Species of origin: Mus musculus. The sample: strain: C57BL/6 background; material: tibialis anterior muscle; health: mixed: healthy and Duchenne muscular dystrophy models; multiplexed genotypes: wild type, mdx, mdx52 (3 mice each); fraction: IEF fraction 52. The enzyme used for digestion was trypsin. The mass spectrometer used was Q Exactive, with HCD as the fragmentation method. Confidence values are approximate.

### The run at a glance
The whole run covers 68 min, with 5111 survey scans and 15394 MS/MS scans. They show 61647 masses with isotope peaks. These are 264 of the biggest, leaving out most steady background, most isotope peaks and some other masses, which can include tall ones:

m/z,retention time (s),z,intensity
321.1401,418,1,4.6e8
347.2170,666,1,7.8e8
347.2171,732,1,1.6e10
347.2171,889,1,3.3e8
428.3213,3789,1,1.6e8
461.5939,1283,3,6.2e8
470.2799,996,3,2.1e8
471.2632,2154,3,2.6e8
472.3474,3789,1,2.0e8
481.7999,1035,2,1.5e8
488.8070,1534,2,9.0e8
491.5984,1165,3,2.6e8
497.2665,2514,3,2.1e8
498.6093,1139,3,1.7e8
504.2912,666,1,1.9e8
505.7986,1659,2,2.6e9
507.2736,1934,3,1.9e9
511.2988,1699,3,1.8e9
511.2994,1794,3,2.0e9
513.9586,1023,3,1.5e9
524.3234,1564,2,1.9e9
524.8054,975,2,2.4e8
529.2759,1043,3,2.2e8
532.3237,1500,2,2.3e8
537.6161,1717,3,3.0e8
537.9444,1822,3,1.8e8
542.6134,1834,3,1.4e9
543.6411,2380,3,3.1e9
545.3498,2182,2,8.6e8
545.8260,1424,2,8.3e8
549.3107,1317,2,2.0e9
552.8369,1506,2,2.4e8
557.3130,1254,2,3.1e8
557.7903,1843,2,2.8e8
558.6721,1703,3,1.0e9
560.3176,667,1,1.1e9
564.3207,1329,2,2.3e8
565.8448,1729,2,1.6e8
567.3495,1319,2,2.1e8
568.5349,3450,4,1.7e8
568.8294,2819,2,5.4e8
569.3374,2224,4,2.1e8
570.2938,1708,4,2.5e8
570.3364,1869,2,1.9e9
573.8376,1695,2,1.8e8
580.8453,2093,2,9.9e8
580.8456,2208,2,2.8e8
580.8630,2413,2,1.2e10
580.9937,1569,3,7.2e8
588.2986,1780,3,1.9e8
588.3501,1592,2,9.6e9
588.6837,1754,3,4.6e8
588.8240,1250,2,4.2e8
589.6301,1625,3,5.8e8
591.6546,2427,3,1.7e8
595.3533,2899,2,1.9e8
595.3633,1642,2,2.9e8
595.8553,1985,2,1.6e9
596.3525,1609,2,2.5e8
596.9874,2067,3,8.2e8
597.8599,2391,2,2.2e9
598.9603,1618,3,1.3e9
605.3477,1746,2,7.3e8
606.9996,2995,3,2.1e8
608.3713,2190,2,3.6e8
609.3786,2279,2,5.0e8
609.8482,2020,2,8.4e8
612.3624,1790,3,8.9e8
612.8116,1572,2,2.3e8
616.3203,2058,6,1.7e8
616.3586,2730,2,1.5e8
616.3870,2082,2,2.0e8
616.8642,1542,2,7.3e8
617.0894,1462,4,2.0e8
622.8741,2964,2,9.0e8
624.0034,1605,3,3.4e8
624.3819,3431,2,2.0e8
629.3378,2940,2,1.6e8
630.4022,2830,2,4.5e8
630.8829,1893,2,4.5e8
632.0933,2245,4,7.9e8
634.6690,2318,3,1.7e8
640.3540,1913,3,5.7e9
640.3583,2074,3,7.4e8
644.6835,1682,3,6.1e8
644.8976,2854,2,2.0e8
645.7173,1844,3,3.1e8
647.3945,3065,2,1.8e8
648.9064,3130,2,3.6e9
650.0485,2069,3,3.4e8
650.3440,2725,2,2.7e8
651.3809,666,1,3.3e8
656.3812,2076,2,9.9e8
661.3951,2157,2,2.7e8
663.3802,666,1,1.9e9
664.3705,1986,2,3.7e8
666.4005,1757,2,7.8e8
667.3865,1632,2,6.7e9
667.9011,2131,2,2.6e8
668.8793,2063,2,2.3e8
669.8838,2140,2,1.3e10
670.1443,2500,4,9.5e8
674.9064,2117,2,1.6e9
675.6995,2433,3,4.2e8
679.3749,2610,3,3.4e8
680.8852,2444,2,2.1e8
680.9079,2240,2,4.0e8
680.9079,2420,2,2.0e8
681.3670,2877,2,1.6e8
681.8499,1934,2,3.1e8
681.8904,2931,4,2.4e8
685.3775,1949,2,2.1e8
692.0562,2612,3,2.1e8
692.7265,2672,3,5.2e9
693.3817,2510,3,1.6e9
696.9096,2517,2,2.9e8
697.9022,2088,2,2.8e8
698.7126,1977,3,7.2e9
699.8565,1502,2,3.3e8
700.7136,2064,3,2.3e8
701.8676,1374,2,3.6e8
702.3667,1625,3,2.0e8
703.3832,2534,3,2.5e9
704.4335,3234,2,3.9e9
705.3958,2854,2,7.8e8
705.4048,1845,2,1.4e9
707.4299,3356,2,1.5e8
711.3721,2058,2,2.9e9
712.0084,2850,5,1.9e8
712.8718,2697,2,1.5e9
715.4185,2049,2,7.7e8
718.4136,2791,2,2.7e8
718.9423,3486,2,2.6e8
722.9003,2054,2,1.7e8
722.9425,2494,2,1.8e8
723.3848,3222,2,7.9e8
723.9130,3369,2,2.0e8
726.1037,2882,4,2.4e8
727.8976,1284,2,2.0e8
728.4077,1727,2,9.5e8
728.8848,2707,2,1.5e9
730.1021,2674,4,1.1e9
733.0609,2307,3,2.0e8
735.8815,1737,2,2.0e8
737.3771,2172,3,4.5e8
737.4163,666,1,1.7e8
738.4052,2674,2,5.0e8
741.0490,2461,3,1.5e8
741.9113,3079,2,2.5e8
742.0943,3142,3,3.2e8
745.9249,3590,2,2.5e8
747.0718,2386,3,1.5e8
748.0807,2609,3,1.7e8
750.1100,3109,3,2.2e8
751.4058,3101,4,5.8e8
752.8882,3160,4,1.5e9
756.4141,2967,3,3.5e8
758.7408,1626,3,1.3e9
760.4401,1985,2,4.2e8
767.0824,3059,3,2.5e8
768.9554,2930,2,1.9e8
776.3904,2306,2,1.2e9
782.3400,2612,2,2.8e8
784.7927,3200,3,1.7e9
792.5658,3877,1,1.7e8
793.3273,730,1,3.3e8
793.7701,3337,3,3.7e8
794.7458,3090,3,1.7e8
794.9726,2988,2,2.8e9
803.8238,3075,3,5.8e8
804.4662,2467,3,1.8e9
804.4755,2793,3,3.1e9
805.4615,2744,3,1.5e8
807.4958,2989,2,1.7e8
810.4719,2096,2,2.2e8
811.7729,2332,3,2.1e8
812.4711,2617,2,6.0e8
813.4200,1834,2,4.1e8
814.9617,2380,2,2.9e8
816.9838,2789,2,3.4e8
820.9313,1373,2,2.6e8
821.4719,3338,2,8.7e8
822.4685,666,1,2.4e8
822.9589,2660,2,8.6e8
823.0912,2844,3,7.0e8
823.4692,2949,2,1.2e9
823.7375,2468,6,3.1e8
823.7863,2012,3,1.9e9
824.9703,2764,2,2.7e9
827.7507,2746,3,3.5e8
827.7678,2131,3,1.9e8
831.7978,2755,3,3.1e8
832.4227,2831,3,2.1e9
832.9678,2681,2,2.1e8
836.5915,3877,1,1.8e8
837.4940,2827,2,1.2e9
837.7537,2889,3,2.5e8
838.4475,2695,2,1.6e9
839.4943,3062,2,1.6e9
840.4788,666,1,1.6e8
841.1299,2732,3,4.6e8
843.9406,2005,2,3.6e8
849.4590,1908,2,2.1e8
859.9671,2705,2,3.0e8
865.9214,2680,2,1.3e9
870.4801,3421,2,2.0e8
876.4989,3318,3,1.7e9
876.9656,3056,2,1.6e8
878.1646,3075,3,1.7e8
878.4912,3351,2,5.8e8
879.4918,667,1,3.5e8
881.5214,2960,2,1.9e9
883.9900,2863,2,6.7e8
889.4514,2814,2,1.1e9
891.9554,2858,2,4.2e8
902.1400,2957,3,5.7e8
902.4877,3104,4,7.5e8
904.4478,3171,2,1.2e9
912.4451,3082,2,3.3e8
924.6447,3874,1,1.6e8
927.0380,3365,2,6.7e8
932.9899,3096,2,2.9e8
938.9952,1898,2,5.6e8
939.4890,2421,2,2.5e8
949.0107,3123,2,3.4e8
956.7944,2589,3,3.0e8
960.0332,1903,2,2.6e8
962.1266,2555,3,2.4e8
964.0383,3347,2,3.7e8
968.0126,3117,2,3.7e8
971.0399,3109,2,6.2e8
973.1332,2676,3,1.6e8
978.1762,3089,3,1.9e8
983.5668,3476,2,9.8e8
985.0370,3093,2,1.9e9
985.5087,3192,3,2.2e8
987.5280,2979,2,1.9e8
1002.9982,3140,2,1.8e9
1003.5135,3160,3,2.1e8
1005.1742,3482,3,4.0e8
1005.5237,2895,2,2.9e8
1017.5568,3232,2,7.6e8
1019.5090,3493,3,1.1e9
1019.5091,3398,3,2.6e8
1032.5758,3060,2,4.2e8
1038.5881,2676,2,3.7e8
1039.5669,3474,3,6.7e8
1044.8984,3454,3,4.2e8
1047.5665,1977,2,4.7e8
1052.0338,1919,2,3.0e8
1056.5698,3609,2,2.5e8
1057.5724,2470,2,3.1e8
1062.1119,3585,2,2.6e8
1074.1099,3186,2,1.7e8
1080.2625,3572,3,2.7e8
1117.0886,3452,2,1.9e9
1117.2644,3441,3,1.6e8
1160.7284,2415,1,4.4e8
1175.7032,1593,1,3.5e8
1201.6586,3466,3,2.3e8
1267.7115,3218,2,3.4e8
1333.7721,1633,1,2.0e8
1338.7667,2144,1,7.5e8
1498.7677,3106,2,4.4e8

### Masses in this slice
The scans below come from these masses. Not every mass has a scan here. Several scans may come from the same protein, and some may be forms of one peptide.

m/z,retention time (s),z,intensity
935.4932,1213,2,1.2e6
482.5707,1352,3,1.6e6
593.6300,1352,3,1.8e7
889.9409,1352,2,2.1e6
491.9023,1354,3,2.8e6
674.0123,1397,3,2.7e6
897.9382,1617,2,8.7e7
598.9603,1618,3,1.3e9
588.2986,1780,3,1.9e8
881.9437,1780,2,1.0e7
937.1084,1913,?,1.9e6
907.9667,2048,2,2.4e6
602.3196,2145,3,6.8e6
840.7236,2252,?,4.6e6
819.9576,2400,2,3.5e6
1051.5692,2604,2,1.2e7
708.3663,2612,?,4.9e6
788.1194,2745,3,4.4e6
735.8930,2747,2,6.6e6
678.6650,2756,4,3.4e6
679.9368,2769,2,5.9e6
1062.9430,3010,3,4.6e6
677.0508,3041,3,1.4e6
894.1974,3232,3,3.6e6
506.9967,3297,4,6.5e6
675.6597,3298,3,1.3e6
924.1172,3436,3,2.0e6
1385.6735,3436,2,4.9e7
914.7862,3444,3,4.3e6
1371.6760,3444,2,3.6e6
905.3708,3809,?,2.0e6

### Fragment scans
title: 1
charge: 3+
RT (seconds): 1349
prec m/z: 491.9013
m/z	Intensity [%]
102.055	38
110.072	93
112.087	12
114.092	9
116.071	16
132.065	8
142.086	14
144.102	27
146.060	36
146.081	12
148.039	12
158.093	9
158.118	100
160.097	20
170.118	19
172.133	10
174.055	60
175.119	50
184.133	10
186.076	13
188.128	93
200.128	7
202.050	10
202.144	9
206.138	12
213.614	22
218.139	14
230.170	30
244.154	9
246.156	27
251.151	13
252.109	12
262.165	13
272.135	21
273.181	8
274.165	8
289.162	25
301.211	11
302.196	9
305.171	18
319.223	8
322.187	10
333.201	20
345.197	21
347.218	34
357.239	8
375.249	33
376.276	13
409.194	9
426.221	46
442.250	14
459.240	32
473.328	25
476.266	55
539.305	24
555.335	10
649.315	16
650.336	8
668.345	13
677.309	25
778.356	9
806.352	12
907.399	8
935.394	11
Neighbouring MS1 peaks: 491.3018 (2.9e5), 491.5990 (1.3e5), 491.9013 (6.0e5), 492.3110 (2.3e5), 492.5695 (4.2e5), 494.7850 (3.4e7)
Candidate peptides:
- [TMT6plex]-DNW[Dioxidation]EELHNR, 90%
Protein: Puromycin-sensitive aminopeptidase (Npepps, Q11011)
Peak labels:
175.12 → y1
289.16 → y2
426.22 → y3
213.61 → y3(2+)
539.31 → y4
668.35 → y5
345.20 → b1
459.24 → b2
677.31 → b3
806.35 → b4
935.39 → b5
158.09 → y1-NH3
272.14 → y2-NH3
409.19 → y3-NH3
650.34 → y5-H2O
649.32 → a3
778.36 → a4
907.40 → a5
102.06 → immonium E
110.07 → immonium H
112.09 → immonium R-NH3
230.17 → intact tag

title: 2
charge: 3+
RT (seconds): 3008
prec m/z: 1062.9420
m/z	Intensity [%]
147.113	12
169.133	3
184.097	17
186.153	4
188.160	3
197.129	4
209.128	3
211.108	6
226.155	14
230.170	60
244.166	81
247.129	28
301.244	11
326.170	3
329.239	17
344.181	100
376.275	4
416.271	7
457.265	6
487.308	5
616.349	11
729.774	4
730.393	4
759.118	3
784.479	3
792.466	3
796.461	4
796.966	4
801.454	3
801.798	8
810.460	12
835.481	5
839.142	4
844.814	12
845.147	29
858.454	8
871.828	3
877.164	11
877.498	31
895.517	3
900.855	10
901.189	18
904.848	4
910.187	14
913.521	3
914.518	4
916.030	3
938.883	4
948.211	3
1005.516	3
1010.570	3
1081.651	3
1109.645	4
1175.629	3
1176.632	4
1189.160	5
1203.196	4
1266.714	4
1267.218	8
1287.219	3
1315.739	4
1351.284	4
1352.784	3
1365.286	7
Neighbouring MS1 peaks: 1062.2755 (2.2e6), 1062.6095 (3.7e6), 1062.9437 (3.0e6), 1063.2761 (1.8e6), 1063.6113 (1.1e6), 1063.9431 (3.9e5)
Candidate peptides:
- [TMT6plex]-VSAENQFGISK[TMT6plex]PLK[Succinyl]SEEPVIPK[TMT6plex] with an M+2 precursor, 40%
Protein: Titin (Ttn, A2ASS6), if the peptide is right
Peak labels:
376.28 → y1
329.24 → b1
416.27 → b2
487.31 → b3
616.35 → b4
730.39 → b5
858.45 → b6
1005.52 → b7
1175.63 → b9
810.46 → b11(2+)
1109.65 → y8-H2O
1081.65 → y15-H2O(2+)
801.45 → b11-H2O(2+)
301.24 → a1
230.17 → intact tag
1176.63 → b9 M+1

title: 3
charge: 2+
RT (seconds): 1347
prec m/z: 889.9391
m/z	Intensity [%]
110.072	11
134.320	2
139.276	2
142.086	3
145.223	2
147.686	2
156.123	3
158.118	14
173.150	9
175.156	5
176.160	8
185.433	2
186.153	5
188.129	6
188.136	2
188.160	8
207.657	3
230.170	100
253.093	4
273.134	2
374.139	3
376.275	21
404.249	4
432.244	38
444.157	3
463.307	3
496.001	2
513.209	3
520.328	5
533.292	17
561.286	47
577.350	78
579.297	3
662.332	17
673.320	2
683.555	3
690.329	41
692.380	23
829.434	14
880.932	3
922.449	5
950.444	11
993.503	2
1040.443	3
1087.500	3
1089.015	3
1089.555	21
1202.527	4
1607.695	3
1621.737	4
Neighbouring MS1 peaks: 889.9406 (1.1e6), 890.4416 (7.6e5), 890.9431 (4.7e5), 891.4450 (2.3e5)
Candidate peptides:
- [TMT6plex]-W[Oxidation]EEPYHDGGSK[TMT6plex], 90%
Protein: Titin (Ttn, A2ASS6)
Peak labels:
376.28 → y1
463.31 → y2
520.33 → y3
577.35 → y4
692.38 → y5
829.43 → y6
1089.56 → y8
432.24 → b1
561.29 → b2
690.33 → b3
950.44 → b5
1087.50 → b6
1202.53 → b7
404.25 → a1
533.29 → a2
662.33 → a3
922.45 → a5
880.93 → parent-H2O(2+)
253.09 → HD internal
513.21 → PYHD internal
110.07 → immonium H
230.17 → intact tag

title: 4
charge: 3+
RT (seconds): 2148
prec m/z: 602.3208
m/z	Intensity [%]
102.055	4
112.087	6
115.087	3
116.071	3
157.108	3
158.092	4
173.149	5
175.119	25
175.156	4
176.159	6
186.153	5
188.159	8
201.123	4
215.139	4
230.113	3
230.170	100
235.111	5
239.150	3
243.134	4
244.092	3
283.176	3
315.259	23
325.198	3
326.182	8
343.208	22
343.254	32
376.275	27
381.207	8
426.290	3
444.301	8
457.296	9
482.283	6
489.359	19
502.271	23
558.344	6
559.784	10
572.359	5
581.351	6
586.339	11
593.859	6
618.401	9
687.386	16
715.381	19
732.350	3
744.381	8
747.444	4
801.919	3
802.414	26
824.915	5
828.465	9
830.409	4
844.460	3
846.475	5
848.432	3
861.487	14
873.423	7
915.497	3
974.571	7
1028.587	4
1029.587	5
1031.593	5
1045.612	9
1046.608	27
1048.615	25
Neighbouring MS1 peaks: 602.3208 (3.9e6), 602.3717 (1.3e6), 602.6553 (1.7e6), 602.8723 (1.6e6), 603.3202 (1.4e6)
Candidate peptides:
- [TMT6plex]-LTQDDLEM[Dioxidation]VRPAR, 90%
Protein: Titin (Ttn, A2ASS6)
Peak labels:
175.12 → y1
343.21 → y3
381.21 → y6(2+)
502.27 → y8(2+)
559.78 → y9(2+)
343.25 → b1
444.30 → b2
572.36 → b3
687.39 → b4
802.41 → b5
915.50 → b6
157.11 → y1-H2O
158.09 → y1-NH3
325.20 → y3-H2O
326.18 → y3-NH3
482.28 → y4-NH3
581.35 → y5-NH3
744.38 → y6-NH3
873.42 → y7-NH3
426.29 → b2-H2O
315.26 → a1
102.06 → immonium E
112.09 → immonium R-NH3
230.17 → intact tag

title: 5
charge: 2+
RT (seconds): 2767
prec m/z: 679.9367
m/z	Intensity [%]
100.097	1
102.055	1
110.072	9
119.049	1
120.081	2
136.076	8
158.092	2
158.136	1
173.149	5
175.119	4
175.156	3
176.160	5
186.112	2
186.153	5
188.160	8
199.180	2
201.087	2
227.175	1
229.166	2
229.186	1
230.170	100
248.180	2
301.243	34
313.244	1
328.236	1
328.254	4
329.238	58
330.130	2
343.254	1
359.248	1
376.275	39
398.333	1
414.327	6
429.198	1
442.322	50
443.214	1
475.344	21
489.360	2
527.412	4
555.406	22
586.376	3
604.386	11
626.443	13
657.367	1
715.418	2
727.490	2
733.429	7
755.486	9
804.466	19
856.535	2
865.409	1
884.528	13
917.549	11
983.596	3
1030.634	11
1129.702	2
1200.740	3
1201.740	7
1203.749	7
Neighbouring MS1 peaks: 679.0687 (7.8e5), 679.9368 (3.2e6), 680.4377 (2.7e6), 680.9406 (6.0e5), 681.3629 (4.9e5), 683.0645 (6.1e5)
Candidate peptides:
- [TMT6plex]-VLIAEEVK[TMT6plex], 99%
Protein: Titin (Ttn, A2ASS6)
Peak labels:
376.28 → y1
475.34 → y2
604.39 → y3
733.43 → y4
804.47 → y5
917.55 → y6
1030.63 → y7
329.24 → b1
442.32 → b2
555.41 → b3
626.44 → b4
755.49 → b5
884.53 → b6
983.60 → b7
359.25 → y1-NH3
586.38 → y3-H2O
715.42 → y4-H2O
301.24 → a1
414.33 → a2
527.41 → a3
727.49 → a5
856.54 → a6
199.18 → LI-CO internal
201.09 → AE internal
227.18 → LI internal
330.13 → AEE internal
429.20 → AEEV internal
443.21 → IAEE internal
102.06 → immonium E
230.17 → intact tag

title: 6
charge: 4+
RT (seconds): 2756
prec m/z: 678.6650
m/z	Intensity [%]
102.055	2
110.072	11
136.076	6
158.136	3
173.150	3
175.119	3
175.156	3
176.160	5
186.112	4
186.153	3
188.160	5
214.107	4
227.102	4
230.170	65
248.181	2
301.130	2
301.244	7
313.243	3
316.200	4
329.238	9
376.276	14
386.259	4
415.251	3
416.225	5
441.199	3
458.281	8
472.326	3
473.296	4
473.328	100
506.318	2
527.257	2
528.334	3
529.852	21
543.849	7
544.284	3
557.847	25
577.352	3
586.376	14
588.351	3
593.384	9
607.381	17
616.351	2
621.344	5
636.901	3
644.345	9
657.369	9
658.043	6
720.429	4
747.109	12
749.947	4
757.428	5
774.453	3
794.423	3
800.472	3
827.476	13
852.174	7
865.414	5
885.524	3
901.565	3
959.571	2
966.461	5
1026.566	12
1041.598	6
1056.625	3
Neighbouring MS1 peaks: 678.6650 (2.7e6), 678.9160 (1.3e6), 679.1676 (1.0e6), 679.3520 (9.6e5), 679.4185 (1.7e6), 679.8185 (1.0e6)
Candidate peptides:
- [TMT6plex]-VEGEIK[TMT6plex]VPEVDIK[TMT6plex]DPK[TMT6plex], 99%
Protein: AHNAK nucleoprotein (Ahnak, E9Q616)
Peak labels:
376.28 → y1
473.33 → y2
588.35 → y3
529.85 → y5(2+)
636.90 → y7(2+)
749.95 → y9(2+)
329.24 → b1
458.28 → b2
644.35 → b4
757.43 → b5
557.85 → b6(2+)
607.38 → b7(2+)
720.43 → b9(2+)
827.48 → b11(2+)
747.11 → b14(3+)
301.24 → a1
616.35 → a4
227.10 → PE internal
441.20 → PEVD internal
586.38 → DIK[TMT6plex] internal
102.06 → immonium E
230.17 → intact tag

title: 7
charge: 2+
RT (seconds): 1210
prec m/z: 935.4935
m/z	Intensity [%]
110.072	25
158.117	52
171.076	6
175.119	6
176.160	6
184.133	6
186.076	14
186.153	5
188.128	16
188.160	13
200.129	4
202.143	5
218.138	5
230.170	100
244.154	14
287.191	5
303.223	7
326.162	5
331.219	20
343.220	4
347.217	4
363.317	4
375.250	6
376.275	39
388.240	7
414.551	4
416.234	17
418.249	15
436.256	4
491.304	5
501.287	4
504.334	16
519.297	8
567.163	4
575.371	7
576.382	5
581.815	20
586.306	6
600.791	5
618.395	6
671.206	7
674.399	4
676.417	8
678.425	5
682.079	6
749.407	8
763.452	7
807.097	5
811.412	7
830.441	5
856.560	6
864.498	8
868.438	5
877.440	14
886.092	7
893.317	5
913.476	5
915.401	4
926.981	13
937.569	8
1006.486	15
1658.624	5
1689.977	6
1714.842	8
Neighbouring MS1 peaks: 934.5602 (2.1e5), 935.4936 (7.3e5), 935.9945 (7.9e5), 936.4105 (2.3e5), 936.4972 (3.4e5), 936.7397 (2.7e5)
Candidate peptides:
- [TMT6plex]-TSTTQEETSTAQK[TMT6plex], 99%
Protein: Interferon-activable protein 205-A (Ifi205a, Q8CGE8)
Peak labels:
376.28 → y1
504.33 → y2
575.37 → y3
676.42 → y4
763.45 → y5
864.50 → y6
331.22 → b1
418.25 → b2
519.30 → b3
877.44 → b6
1006.49 → b7
501.29 → b3-H2O
303.22 → a1
491.30 → a3
926.98 → parent-NH3(2+)
230.17 → intact tag

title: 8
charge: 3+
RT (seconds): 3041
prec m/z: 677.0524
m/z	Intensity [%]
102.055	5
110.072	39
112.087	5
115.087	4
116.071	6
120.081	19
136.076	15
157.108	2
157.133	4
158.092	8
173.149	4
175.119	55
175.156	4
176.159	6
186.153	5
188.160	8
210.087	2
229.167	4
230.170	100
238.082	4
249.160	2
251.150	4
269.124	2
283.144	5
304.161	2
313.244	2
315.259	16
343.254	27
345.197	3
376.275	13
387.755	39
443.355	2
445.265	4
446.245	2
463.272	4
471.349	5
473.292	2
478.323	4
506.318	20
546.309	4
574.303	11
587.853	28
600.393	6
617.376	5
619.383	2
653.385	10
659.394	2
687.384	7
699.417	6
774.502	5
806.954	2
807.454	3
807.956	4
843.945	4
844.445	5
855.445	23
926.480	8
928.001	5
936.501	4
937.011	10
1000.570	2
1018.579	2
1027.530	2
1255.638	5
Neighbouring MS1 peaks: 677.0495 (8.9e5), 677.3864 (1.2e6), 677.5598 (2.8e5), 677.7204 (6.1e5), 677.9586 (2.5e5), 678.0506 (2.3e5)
Candidate peptides:
- [TMT6plex]-LYFSDATLDK[TMT6plex]IER, 99%
Protein: Prolow-density lipoprotein receptor-related protein 1 (Lrp1, Q91ZX7)
Peak labels:
175.12 → y1
304.16 → y2
774.50 → y4
387.76 → y4(2+)
445.27 → y5(2+)
587.85 → y8(2+)
843.95 → y12(2+)
343.25 → b1
506.32 → b2
653.39 → b3
855.45 → b5
926.48 → b6
1027.53 → b7
1255.64 → b9
806.95 → b10(2+)
157.11 → y1-H2O
158.09 → y1-NH3
315.26 → a1
478.32 → a2
443.36 → K[TMT6plex]I-CO internal
471.35 → K[TMT6plex]I internal
473.29 → DK[TMT6plex] internal
600.39 → K[TMT6plex]IE internal
102.06 → immonium E
112.09 → immonium R-NH3
120.08 → immonium F
136.08 → immonium Y
230.17 → intact tag
807.45 → b10(2+) M+1
807.96 → b10(2+) M+2
844.45 → y12(2+) M+1

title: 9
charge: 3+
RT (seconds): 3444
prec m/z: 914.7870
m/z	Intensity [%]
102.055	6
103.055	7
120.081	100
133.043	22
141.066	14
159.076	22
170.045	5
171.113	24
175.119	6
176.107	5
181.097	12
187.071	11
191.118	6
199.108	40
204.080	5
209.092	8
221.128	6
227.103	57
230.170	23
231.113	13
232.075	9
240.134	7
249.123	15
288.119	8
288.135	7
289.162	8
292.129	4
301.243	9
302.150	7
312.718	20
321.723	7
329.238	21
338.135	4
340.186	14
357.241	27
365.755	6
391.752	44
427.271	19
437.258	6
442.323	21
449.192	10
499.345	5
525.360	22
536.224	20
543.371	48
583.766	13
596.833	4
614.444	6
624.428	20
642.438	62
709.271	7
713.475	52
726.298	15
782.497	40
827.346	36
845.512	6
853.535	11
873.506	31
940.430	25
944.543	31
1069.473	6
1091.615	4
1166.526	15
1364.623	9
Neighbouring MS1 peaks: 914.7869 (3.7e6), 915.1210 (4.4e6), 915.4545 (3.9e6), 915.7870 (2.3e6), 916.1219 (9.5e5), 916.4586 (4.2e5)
Candidate peptides:
- [TMT6plex]-VLTVAC[Carbamidomethyl]AFTGEPTPEITW[Trp->Kynurenin]SC[Carbamidomethyl]GGR, 90%
Protein: Titin (Ttn, A2ASS6)
Peak labels:
175.12 → y1
289.16 → y3
449.19 → y4
536.22 → y5
726.30 → y6
827.35 → y7
940.43 → y8
1069.47 → y9
1166.53 → y10
583.77 → y10(2+)
1364.62 → y12
329.24 → b1
442.32 → b2
543.37 → b3
642.44 → b4
713.48 → b5
873.51 → b6
944.54 → b7
1091.62 → b8
709.27 → y6-NH3
525.36 → b3-H2O
624.43 → b4-H2O
301.24 → a1
614.44 → a4
845.51 → a6
141.07 → TG-H2O internal
159.08 → TG internal
171.11 → VA internal
181.10 → PT-H2O internal
187.07 → GE internal
199.11 → PT internal
204.08 → AC[Carbamidomethyl]-CO internal
209.09 → EP-H2O internal
221.13 → FT-CO internal
227.10 → EP internal
231.11 → FT-H2O internal
232.08 → AC[Carbamidomethyl] internal
249.12 → FT internal
288.12 → TGE internal
292.13 → TW[Trp->Kynurenin] internal
340.19 → PEI internal
102.06 → immonium E
120.08 → immonium F
133.04 → immonium C(cam)
230.17 → intact tag

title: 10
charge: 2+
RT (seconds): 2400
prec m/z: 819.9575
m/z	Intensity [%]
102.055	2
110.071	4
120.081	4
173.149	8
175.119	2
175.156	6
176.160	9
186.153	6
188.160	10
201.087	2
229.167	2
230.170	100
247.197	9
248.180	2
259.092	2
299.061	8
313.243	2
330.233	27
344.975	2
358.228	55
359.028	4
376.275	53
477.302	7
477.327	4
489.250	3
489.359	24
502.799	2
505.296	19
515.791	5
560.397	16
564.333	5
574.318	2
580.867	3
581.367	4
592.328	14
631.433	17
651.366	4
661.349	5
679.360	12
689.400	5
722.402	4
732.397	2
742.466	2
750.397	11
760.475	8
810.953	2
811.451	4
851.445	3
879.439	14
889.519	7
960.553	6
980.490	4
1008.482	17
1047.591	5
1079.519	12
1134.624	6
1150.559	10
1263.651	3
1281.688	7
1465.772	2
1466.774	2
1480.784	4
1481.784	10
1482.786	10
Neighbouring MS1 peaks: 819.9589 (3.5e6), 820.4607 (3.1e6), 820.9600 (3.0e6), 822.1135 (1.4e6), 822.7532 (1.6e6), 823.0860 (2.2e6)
Candidate peptides:
- [TMT6plex]-QFSSAEEAALK[TMT6plex], 99%
Protein: Methylcrotonoyl-CoA carboxylase beta chain, mitochondrial (Mccc2, Q3ULD5)
Peak labels:
376.28 → y1
489.36 → y2
560.40 → y3
631.43 → y4
760.48 → y5
889.52 → y6
960.55 → y7
1047.59 → y8
1134.62 → y9
1281.69 → y10
358.23 → b1
505.30 → b2
592.33 → b3
679.36 → b4
750.40 → b5
879.44 → b6
1008.48 → b7
1079.52 → b8
1150.56 → b9
1263.65 → b10
742.47 → y5-H2O
574.32 → b3-H2O
661.35 → b4-H2O
330.23 → a1
477.30 → a2
564.33 → a3
651.37 → a4
722.40 → a5
851.45 → a6
980.49 → a7
810.95 → parent-H2O(2+)
811.45 → parent-NH3(2+)
201.09 → AE internal
259.09 → EE internal
102.06 → immonium E
120.08 → immonium F
230.17 → intact tag

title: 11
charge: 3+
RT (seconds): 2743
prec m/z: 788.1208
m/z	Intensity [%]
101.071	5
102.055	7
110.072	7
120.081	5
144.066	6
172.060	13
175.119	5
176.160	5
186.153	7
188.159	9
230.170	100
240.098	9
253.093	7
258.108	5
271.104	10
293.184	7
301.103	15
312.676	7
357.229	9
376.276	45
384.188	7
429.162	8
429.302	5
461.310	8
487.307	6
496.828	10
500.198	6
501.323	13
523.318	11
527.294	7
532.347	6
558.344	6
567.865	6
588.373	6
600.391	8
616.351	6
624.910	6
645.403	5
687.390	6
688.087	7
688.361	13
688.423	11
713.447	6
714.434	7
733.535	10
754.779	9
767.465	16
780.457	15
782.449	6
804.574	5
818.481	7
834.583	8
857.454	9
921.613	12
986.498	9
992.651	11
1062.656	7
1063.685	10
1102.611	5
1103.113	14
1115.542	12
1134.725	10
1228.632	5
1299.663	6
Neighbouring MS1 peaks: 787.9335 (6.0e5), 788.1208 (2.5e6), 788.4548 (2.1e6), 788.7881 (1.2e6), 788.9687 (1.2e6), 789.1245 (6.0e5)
Candidate peptides:
- [TMT6plex]-AEQAK[Succinyl]EEIAAASTK[TMT6plex]K[TMT6plex], 90%
Protein: Triadin (Trdn, E9Q9K5)
Peak labels:
376.28 → y1
733.54 → y2
834.58 → y3
921.61 → y4
461.31 → y4(2+)
992.65 → y5
496.83 → y5(2+)
1063.69 → y6
532.35 → y6(2+)
1134.73 → y7
567.87 → y7(2+)
857.45 → b5
986.50 → b6
1115.54 → b7
1228.63 → b8
1299.66 → b9
782.45 → parent-NH3(3+)
101.07 → immonium Q
102.06 → immonium E
230.17 → intact tag

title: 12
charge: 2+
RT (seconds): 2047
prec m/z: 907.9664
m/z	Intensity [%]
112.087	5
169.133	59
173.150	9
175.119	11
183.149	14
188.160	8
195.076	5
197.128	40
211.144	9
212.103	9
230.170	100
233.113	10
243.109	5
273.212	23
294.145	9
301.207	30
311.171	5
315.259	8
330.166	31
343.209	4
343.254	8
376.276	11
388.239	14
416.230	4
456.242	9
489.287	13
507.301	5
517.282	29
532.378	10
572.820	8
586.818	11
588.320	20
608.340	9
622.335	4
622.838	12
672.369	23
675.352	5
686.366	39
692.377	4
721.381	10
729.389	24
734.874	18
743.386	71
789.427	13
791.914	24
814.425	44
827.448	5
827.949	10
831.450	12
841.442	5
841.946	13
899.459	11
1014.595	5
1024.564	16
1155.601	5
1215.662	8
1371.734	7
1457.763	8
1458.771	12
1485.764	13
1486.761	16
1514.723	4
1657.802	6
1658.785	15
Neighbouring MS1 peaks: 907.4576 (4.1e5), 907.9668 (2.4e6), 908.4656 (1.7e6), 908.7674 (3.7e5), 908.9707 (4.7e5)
Candidate peptides:
- [TMT6plex]-ASEASRPIMAQNPVD, 99%
Protein: Titin (Ttn, A2ASS6)
Peak labels:
233.11 → y2
330.17 → y3
1514.72 → y14
301.21 → b1
388.24 → b2
517.28 → b3
588.32 → b4
675.35 → b5
831.45 → b6
586.82 → b9(2+)
622.34 → b10(2+)
1371.73 → b11
686.37 → b11(2+)
1485.76 → b12
743.39 → b12(2+)
791.91 → b13(2+)
841.44 → b14(2+)
814.43 → b6-NH3
456.24 → b7-NH3(2+)
1024.56 → b8-NH3
1155.60 → b9-NH3
734.87 → b12-NH3(2+)
273.21 → a1
489.29 → a3
1457.76 → a12
899.46 → parent-NH3(2+)
169.13 → PV-CO internal
183.15 → PI-CO internal
197.13 → PV internal
211.14 → PI internal
212.10 → NP internal
243.11 → QN internal
311.17 → NPV internal
112.09 → immonium R-NH3
230.17 → intact tag
1458.77 → a12 M+1
1486.76 → b12 M+1

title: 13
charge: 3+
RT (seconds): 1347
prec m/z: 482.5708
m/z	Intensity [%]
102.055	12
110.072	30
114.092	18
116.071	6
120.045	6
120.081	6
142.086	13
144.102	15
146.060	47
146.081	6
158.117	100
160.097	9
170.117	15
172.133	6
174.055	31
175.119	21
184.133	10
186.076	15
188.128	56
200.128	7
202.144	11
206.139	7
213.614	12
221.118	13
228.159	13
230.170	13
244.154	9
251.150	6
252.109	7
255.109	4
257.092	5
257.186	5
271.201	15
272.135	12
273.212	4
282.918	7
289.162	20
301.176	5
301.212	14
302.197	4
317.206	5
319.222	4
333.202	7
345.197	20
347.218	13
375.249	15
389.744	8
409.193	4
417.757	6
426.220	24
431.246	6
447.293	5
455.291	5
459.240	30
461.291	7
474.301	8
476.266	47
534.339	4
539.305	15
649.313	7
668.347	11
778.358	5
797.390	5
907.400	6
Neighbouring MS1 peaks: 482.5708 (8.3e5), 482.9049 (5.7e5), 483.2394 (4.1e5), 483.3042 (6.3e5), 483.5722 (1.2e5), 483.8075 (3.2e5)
Compared with scan 1, the neutral mass is about 27.99 Da lighter. Recurring here: scan 1's b1, b2, y1, y2, y3, y3(2+), y4 and y5. Shifted by that mass: that scan's b3 to 649.31, b4 to 778.36, b5 to 907.40.
Candidate peptides:
- [TMT6plex]-DNW[Trp->Kynurenin]EELHNR, 90%
Protein: Puromycin-sensitive aminopeptidase (Npepps, Q11011)
Peak labels:
175.12 → y1
289.16 → y2
426.22 → y3
213.61 → y3(2+)
539.31 → y4
668.35 → y5
797.39 → y6
345.20 → b1
459.24 → b2
649.31 → b3
778.36 → b4
907.40 → b5
272.14 → y2-NH3
409.19 → y3-NH3
431.25 → a2
102.06 → immonium E
110.07 → immonium H
230.17 → intact tag

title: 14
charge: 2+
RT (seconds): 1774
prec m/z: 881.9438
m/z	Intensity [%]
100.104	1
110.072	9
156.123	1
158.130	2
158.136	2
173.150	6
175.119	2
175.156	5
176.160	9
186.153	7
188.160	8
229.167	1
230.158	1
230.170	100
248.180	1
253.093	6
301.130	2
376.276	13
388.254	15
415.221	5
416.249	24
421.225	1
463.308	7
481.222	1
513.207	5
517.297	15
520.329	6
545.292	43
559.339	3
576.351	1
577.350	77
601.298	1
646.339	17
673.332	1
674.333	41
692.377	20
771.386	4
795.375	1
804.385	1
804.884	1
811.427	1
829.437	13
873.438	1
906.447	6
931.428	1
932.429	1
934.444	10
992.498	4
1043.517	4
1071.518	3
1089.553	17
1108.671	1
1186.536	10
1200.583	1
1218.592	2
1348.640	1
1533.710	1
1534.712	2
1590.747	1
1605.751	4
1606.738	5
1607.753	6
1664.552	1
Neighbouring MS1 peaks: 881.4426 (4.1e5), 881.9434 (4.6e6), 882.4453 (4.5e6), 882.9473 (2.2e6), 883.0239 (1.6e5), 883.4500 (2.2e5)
Relative to scan 3, this peptide measures about 15.99 Da lighter. The peaks in common include that scan's y1, y2, y3, y4, y5, y6 and y8. Moved by the same mass: that scan's b1 to 416.25, b2 to 545.29, b3 to 674.33, b5 to 934.44, b6 to 1071.52.
Candidate peptides:
- [TMT6plex]-WEEPYHDGGSK[TMT6plex], 99%
Protein: Titin (Ttn, A2ASS6)
Peak labels:
376.28 → y1
463.31 → y2
520.33 → y3
577.35 → y4
692.38 → y5
829.44 → y6
415.22 → y6(2+)
992.50 → y7
1089.55 → y8
1218.59 → y9
416.25 → b1
545.29 → b2
674.33 → b3
771.39 → b4
934.44 → b5
1071.52 → b6
1186.54 → b7
559.34 → y4-H2O
811.43 → y6-H2O
1200.58 → y9-H2O
388.25 → a1
517.30 → a2
646.34 → a3
1043.52 → a6
873.44 → parent-NH3(2+)
253.09 → HD internal
301.13 → YH internal
513.21 → PYHD internal
110.07 → immonium H
230.17 → intact tag

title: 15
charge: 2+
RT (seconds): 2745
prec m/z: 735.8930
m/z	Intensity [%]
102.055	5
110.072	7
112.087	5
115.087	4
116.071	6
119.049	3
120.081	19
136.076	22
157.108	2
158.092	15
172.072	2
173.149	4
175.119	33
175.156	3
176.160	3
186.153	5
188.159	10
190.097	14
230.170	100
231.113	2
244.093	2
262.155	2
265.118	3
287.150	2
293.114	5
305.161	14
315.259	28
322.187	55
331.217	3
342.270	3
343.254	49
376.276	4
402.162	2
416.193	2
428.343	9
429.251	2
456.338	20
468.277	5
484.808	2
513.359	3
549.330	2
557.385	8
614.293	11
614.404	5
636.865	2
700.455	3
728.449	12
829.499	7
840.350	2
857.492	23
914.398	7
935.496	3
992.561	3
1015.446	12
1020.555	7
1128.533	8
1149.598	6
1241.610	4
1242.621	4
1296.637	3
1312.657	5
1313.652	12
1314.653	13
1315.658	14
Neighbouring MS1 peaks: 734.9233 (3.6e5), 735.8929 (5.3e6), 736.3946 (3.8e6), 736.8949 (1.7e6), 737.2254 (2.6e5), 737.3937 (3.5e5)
Candidate peptides:
- [TMT6plex]-LITGNEYQ[Deamidated]FR, 99%
Protein: Titin (Ttn, A2ASS6)
Peak labels:
175.12 → y1
322.19 → y2
614.29 → y4
914.40 → y7
1015.45 → y8
1128.53 → y9
343.25 → b1
456.34 → b2
557.39 → b3
614.40 → b4
728.45 → b5
857.49 → b6
1020.56 → b7
1149.60 → b8
157.11 → y1-H2O
158.09 → y1-NH3
305.16 → y2-NH3
840.35 → y6-NH3
315.26 → a1
428.34 → a2
700.46 → a5
829.50 → a6
992.56 → a7
172.07 → GN internal
244.09 → NE internal
265.12 → EY-CO internal
293.11 → EY internal
402.16 → TGNE internal
102.06 → immonium E
112.09 → immonium R-NH3
120.08 → immonium F
136.08 → immonium Y
230.17 → intact tag

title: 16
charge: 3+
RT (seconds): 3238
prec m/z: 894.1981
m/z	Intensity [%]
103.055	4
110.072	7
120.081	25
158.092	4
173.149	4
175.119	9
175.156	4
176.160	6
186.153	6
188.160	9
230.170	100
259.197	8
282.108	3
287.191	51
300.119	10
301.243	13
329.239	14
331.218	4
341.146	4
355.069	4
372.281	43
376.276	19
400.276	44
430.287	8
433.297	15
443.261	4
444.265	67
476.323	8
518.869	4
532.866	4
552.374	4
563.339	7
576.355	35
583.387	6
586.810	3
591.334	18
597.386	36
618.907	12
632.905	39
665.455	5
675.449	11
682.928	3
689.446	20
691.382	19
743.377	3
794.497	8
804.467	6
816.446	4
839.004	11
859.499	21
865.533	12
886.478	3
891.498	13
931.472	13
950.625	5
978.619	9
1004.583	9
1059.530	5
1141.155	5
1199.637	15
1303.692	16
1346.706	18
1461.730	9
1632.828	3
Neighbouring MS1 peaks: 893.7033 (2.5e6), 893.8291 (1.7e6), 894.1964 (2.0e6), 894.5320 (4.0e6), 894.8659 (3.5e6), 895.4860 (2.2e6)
Candidate peptides:
- [TMT6plex]-GIPPK[TMT6plex]IEALPSDISIDE[Methyl]GK[TMT6plex], 90%
Protein: Titin (Ttn, A2ASS6)
Peak labels:
376.28 → y1
433.30 → y2
576.36 → y3
691.38 → y4
804.47 → y5
891.50 → y6
1004.58 → y7
1303.69 → y10
1141.16 → y17(2+)
287.19 → b1
400.28 → b2
476.32 → b5(2+)
532.87 → b6(2+)
597.39 → b7(2+)
632.91 → b8(2+)
689.45 → b9(2+)
839.00 → b12(2+)
259.20 → a1
372.28 → a2
282.11 → PSD-H2O internal
300.12 → PSD internal
552.37 → PPK[TMT6plex] internal
665.46 → IPPK[TMT6plex] internal
794.50 → PPK[TMT6plex]IE internal
865.53 → PPK[TMT6plex]IEA internal
230.17 → intact tag

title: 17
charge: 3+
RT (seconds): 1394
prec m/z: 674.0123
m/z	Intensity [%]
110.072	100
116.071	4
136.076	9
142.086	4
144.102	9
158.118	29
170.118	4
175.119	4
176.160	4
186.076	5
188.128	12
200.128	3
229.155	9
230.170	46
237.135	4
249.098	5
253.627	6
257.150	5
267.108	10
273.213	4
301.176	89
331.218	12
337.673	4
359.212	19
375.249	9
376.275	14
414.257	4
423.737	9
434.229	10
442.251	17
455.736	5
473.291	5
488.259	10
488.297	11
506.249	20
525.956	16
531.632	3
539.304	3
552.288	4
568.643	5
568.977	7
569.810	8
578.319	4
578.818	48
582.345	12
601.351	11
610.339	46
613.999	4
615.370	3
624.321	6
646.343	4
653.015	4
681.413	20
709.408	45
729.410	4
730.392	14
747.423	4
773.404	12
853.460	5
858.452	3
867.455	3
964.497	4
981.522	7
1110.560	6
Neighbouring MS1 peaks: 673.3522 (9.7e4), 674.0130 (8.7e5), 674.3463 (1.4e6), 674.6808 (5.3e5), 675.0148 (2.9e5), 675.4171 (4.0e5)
Candidate peptides:
- [TMT6plex]-EM[Oxidation]PAVHEQK[TMT6plex]DQYA, 80%
Protein: Triadin (Trdn, E9Q9K5), if the peptide is right
Peak labels:
853.46 → y5
981.52 → y6
1110.56 → y7
624.32 → y8(2+)
359.21 → b1
506.25 → b2
773.40 → b5
455.74 → b6(2+)
964.50 → y6-NH3
442.25 → b2-CH4SO
539.30 → b3-CH4SO
610.34 → b4-CH4SO
709.41 → b5-CH4SO
331.22 → a1
601.35 → QK[TMT6plex]D internal
615.37 → EQK[TMT6plex] internal
729.41 → QK[TMT6plex]DQ internal
730.39 → EQK[TMT6plex]D internal
110.07 → immonium H
136.08 → immonium Y
230.17 → intact tag

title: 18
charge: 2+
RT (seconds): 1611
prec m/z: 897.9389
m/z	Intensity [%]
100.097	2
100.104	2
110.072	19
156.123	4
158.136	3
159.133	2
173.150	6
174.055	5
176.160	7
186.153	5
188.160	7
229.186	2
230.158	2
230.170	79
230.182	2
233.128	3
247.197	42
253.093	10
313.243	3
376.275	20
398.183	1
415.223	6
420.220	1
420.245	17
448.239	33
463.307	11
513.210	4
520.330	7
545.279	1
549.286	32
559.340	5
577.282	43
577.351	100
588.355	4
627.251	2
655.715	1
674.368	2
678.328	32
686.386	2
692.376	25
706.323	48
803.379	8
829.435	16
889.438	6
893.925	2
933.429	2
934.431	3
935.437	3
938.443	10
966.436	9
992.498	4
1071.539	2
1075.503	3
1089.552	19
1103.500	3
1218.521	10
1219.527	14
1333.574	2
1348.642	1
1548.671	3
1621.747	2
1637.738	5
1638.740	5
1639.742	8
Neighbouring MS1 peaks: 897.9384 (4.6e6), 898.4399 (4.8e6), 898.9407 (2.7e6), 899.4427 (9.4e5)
Relative to scan 14, the neutral mass is about 31.99 Da heavier. Recurring here: scan 14's y2, y3, y4, y5, y6, y6(2+), y7 and y8. Moved by the same mass: that scan's b1 to 448.24, b2 to 577.28, b3 to 706.32, b4 to 803.38, b5 to 966.44.
Candidate peptides:
- [TMT6plex]-W[Dioxidation]EEPYHDGGSK[TMT6plex], 90%
Protein: Titin (Ttn, A2ASS6)
Peak labels:
376.28 → y1
463.31 → y2
520.33 → y3
577.35 → y4
692.38 → y5
829.44 → y6
415.22 → y6(2+)
992.50 → y7
1089.55 → y8
545.28 → y8(2+)
448.24 → b1
577.28 → b2
706.32 → b3
803.38 → b4
966.44 → b5
1103.50 → b6
1218.52 → b7
559.34 → y4-H2O
674.37 → y5-H2O
1071.54 → y8-H2O
420.25 → a1
549.29 → a2
678.33 → a3
938.44 → a5
1075.50 → a6
253.09 → HD internal
398.18 → PYH internal
513.21 → PYHD internal
627.25 → PYHDGG internal
110.07 → immonium H
230.17 → intact tag
1219.53 → b7 M+1

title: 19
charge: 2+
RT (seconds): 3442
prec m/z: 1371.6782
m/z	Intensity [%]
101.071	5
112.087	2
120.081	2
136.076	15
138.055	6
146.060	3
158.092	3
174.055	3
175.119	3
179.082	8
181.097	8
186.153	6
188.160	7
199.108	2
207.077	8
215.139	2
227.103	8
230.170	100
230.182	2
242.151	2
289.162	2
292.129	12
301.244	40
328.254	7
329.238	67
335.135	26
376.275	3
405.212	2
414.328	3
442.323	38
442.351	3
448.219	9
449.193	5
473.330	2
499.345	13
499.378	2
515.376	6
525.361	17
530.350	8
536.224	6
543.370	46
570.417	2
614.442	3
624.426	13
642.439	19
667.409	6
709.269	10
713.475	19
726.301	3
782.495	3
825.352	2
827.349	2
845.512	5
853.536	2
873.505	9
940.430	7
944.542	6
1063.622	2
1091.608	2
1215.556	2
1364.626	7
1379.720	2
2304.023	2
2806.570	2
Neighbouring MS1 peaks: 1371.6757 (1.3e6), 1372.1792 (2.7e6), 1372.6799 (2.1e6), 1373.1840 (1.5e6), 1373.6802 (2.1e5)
The same neutral mass as scan 9, in a different charge state and at about the same time. Shared peaks include scan 9's y1, y3, y4, y5, y6, y7, y8 and y12.
Candidate peptides:
- [TMT6plex]-VLTVAC[Carbamidomethyl]AFTGEPTPEITW[Trp->Kynurenin]SC[Carbamidomethyl]GGR, 90%
Protein: Titin (Ttn, A2ASS6)
Peak labels:
175.12 → y1
289.16 → y3
449.19 → y4
536.22 → y5
726.30 → y6
827.35 → y7
940.43 → y8
1364.63 → y12
329.24 → b1
442.32 → b2
543.37 → b3
642.44 → b4
713.48 → b5
873.51 → b6
944.54 → b7
1091.61 → b8
158.09 → y1-NH3
709.27 → y6-NH3
525.36 → b3-H2O
624.43 → b4-H2O
301.24 → a1
414.33 → a2
515.38 → a3
614.44 → a4
845.51 → a6
1063.62 → a8
181.10 → PT-H2O internal
199.11 → PT internal
215.14 → LT internal
227.10 → EP internal
292.13 → TW[Trp->Kynurenin] internal
405.21 → ITW[Trp->Kynurenin] internal
112.09 → immonium R-NH3
120.08 → immonium F
230.17 → intact tag

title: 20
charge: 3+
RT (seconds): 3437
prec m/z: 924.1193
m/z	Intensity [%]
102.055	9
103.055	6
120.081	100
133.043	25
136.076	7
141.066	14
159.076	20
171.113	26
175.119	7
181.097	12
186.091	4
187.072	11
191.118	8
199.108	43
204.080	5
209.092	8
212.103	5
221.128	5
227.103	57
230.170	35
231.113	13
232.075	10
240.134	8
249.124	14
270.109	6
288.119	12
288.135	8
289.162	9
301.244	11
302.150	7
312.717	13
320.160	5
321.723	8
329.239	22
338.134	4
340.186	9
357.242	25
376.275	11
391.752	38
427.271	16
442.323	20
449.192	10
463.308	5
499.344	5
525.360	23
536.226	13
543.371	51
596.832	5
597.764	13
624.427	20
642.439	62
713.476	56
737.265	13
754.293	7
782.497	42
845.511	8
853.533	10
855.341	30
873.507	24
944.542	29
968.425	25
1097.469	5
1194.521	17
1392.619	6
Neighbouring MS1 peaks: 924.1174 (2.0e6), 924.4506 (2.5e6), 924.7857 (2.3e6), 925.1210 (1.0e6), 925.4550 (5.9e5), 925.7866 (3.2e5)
Against scan 19, this peptide measures about 27.99 Da heavier. The peaks in common include that scan's b4, b5, b6, b7, y1, y3, y4 and y5. Moved by the same mass: scan 19's y6 to 754.29, y7 to 855.34, y8 to 968.43, y12 to 1392.62.
Candidate peptides:
- [TMT6plex]-VLTVAC[Carbamidomethyl]AFTGEPTPEITW[Dioxidation]SC[Carbamidomethyl]GGR, 90%
Protein: Titin (Ttn, A2ASS6)
Peak labels:
175.12 → y1
289.16 → y3
449.19 → y4
536.23 → y5
754.29 → y6
855.34 → y7
968.43 → y8
1097.47 → y9
1194.52 → y10
597.76 → y10(2+)
1392.62 → y12
329.24 → b1
442.32 → b2
543.37 → b3
642.44 → b4
713.48 → b5
873.51 → b6
944.54 → b7
737.27 → y6-NH3
525.36 → b3-H2O
624.43 → b4-H2O
301.24 → a1
845.51 → a6
141.07 → TG-H2O internal
159.08 → TG internal
171.11 → VA internal
181.10 → PT-H2O internal
187.07 → GE internal
199.11 → PT internal
204.08 → AC[Carbamidomethyl]-CO internal
209.09 → EP-H2O internal
221.13 → FT-CO internal
227.10 → EP internal
231.11 → FT-H2O internal
232.08 → AC[Carbamidomethyl] internal
249.12 → FT internal
270.11 → TGE-H2O internal
288.12 → TGE internal
302.15 → AFT-H2O internal
320.16 → AFT internal
340.19 → PEI internal
102.06 → immonium E
120.08 → immonium F
133.04 → immonium C(cam)
230.17 → intact tag

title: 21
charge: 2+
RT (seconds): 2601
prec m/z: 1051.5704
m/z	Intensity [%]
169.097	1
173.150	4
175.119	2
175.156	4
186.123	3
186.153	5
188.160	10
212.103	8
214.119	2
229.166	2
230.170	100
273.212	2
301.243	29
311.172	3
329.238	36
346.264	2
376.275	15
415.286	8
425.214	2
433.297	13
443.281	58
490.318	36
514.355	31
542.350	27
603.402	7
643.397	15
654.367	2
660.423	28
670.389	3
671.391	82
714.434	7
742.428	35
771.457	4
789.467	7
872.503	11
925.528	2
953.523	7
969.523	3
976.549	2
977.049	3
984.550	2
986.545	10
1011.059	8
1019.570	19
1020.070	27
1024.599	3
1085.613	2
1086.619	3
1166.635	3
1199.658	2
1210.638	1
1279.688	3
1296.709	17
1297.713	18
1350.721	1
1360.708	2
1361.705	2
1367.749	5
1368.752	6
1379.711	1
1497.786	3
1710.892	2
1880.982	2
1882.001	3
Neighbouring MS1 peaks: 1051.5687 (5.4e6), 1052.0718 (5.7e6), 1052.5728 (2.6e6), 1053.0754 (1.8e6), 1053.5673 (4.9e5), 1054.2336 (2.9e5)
Candidate peptides:
- [TMT6plex]-VNVEAPNVNM[Oxidation]EGLGGK[TMT6plex], 99%
Protein: AHNAK nucleoprotein (Ahnak, E9Q616)
Peak labels:
376.28 → y1
433.30 → y2
490.32 → y3
603.40 → y4
660.42 → y5
789.47 → y6
1360.71 → y11
329.24 → b1
443.28 → b2
542.35 → b3
671.39 → b4
742.43 → b5
953.52 → b7
1166.64 → b9
643.40 → y5-NH3
771.46 → y6-H2O
872.50 → y7-CH4SO
986.55 → y8-CH4SO
1085.61 → y9-CH4SO
1199.66 → y10-CH4SO
1296.71 → y11-CH4SO
1367.75 → y12-CH4SO
654.37 → b4-NH3
301.24 → a1
415.29 → a2
514.36 → a3
714.43 → a5
925.53 → a7
1019.57 → parent-CH4SO(2+)
169.10 → AP internal
186.12 → NV-CO internal
212.10 → PN internal
214.12 → NV internal
311.17 → PNV internal
425.21 → PNVN internal
230.17 → intact tag
1020.07 → parent-CH4SO(2+) M+1
1086.62 → y9-CH4SO M+1
1297.71 → y11-CH4SO M+1
1361.71 → y11 M+1
1368.75 → y12-CH4SO M+1

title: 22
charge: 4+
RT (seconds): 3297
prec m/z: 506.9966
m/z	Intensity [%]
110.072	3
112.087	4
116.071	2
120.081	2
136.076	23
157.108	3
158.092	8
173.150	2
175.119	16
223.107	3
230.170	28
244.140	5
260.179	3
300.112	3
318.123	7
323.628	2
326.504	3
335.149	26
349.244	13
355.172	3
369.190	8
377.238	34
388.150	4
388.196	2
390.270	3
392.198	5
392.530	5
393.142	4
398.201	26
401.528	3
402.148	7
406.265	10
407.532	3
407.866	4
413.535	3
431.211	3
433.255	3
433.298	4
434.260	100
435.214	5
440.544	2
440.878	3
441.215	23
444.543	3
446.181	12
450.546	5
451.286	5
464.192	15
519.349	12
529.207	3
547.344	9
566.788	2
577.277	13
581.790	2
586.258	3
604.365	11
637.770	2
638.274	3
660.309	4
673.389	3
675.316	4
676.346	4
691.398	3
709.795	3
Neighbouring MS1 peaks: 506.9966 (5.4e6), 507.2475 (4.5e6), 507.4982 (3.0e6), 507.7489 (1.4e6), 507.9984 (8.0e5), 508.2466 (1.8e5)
Candidate peptides:
- [TMT6plex]-FGIGSYLQSEVIEC[Carbamidomethyl]R and a calcium ion in place of two protons (+37.947 Da), position not fixed by the fragments, 90%
Protein: Titin (Ttn, A2ASS6)
Peak labels:
175.12 → y1
335.15 → y2
464.19 → y3
577.28 → y4
676.35 → y5
586.26 → y9(2+)
377.24 → b1
434.26 → b2
547.34 → b3
604.37 → b4
691.40 → b5
157.11 → y1-H2O
158.09 → y1-NH3
318.12 → y2-NH3
446.18 → y3-H2O
673.39 → b5-H2O
349.24 → a1
406.27 → a2
519.35 → a3
112.09 → immonium R-NH3
120.08 → immonium F
136.08 → immonium Y
230.17 → intact tag

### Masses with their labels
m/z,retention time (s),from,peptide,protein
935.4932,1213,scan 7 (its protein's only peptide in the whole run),[TMT6plex]-TSTTQEETSTAQK[TMT6plex],Ifi205a (rests on one peptide)
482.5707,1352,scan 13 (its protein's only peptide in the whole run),[TMT6plex]-DNW[Trp->Kynurenin]EELHNR,Npepps (rests on one peptide)
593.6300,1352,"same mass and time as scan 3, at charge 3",[TMT6plex]-W[Oxidation]EEPYHDGGSK[TMT6plex],Ttn
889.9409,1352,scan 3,[TMT6plex]-W[Oxidation]EEPYHDGGSK[TMT6plex],Ttn
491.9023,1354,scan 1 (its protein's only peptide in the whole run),[TMT6plex]-DNW[Dioxidation]EELHNR,Npepps (rests on one peptide)
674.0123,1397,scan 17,[TMT6plex]-EM[Oxidation]PAVHEQK[TMT6plex]DQYA (uncertain),"Trdn, if the peptide is right"
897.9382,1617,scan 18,[TMT6plex]-W[Dioxidation]EEPYHDGGSK[TMT6plex],Ttn
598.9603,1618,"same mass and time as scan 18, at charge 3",[TMT6plex]-W[Dioxidation]EEPYHDGGSK[TMT6plex],Ttn
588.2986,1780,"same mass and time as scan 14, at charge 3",[TMT6plex]-WEEPYHDGGSK[TMT6plex],Ttn
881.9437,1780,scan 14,[TMT6plex]-WEEPYHDGGSK[TMT6plex],Ttn
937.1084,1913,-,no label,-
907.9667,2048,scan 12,[TMT6plex]-ASEASRPIMAQNPVD,Ttn
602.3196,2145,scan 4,[TMT6plex]-LTQDDLEM[Dioxidation]VRPAR,Ttn
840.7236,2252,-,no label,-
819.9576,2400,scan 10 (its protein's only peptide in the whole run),[TMT6plex]-QFSSAEEAALK[TMT6plex],Mccc2 (rests on one peptide)
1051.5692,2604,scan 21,[TMT6plex]-VNVEAPNVNM[Oxidation]EGLGGK[TMT6plex],Ahnak
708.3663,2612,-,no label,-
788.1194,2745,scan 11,[TMT6plex]-AEQAK[Succinyl]EEIAAASTK[TMT6plex]K[TMT6plex],Trdn
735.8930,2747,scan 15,[TMT6plex]-LITGNEYQ[Deamidated]FR,Ttn
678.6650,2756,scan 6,[TMT6plex]-VEGEIK[TMT6plex]VPEVDIK[TMT6plex]DPK[TMT6plex],Ahnak
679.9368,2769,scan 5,[TMT6plex]-VLIAEEVK[TMT6plex],Ttn
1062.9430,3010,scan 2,[TMT6plex]-VSAENQFGISK[TMT6plex]PLK[Succinyl]SEEPVIPK[TMT6plex] with an M+2 precursor (only a guess),"Ttn, if the peptide is right"
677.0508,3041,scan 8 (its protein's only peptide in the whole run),[TMT6plex]-LYFSDATLDK[TMT6plex]IER,Lrp1 (rests on one peptide)
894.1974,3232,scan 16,[TMT6plex]-GIPPK[TMT6plex]IEALPSDISIDE[Methyl]GK[TMT6plex],Ttn
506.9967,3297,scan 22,"[TMT6plex]-FGIGSYLQSEVIEC[Carbamidomethyl]R plus a calcium ion in place of two protons (+37.947 Da), site not determined",Ttn
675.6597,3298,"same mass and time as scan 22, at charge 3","[TMT6plex]-FGIGSYLQSEVIEC[Carbamidomethyl]R, carrying a calcium ion in place of two protons (+37.947 Da) at an undetermined site",Ttn
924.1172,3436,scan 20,[TMT6plex]-VLTVAC[Carbamidomethyl]AFTGEPTPEITW[Dioxidation]SC[Carbamidomethyl]GGR,Ttn
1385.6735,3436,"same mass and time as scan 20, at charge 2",[TMT6plex]-VLTVAC[Carbamidomethyl]AFTGEPTPEITW[Dioxidation]SC[Carbamidomethyl]GGR,Ttn
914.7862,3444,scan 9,[TMT6plex]-VLTVAC[Carbamidomethyl]AFTGEPTPEITW[Trp->Kynurenin]SC[Carbamidomethyl]GGR,Ttn
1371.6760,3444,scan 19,[TMT6plex]-VLTVAC[Carbamidomethyl]AFTGEPTPEITW[Trp->Kynurenin]SC[Carbamidomethyl]GGR,Ttn
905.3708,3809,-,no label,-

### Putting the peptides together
- Scans 3, 4, 5, 9, 12, 14, 15, 16, 18, 19, 20 and 22: 8 peptides of Titin (Ttn, A2ASS6). These scans cover residues 29905-29914, 30650-30660, 30715-30729, 31701-31715, 33844-33856, 34791-34798 and 35115-35156 of its 35213 residues. Scan 2 may belong here too.
- Scans 6 and 21: 2 peptides of AHNAK nucleoprotein (Ahnak, E9Q616). These scans cover residues 665-680 and 3552-3567 of its 5656 residues.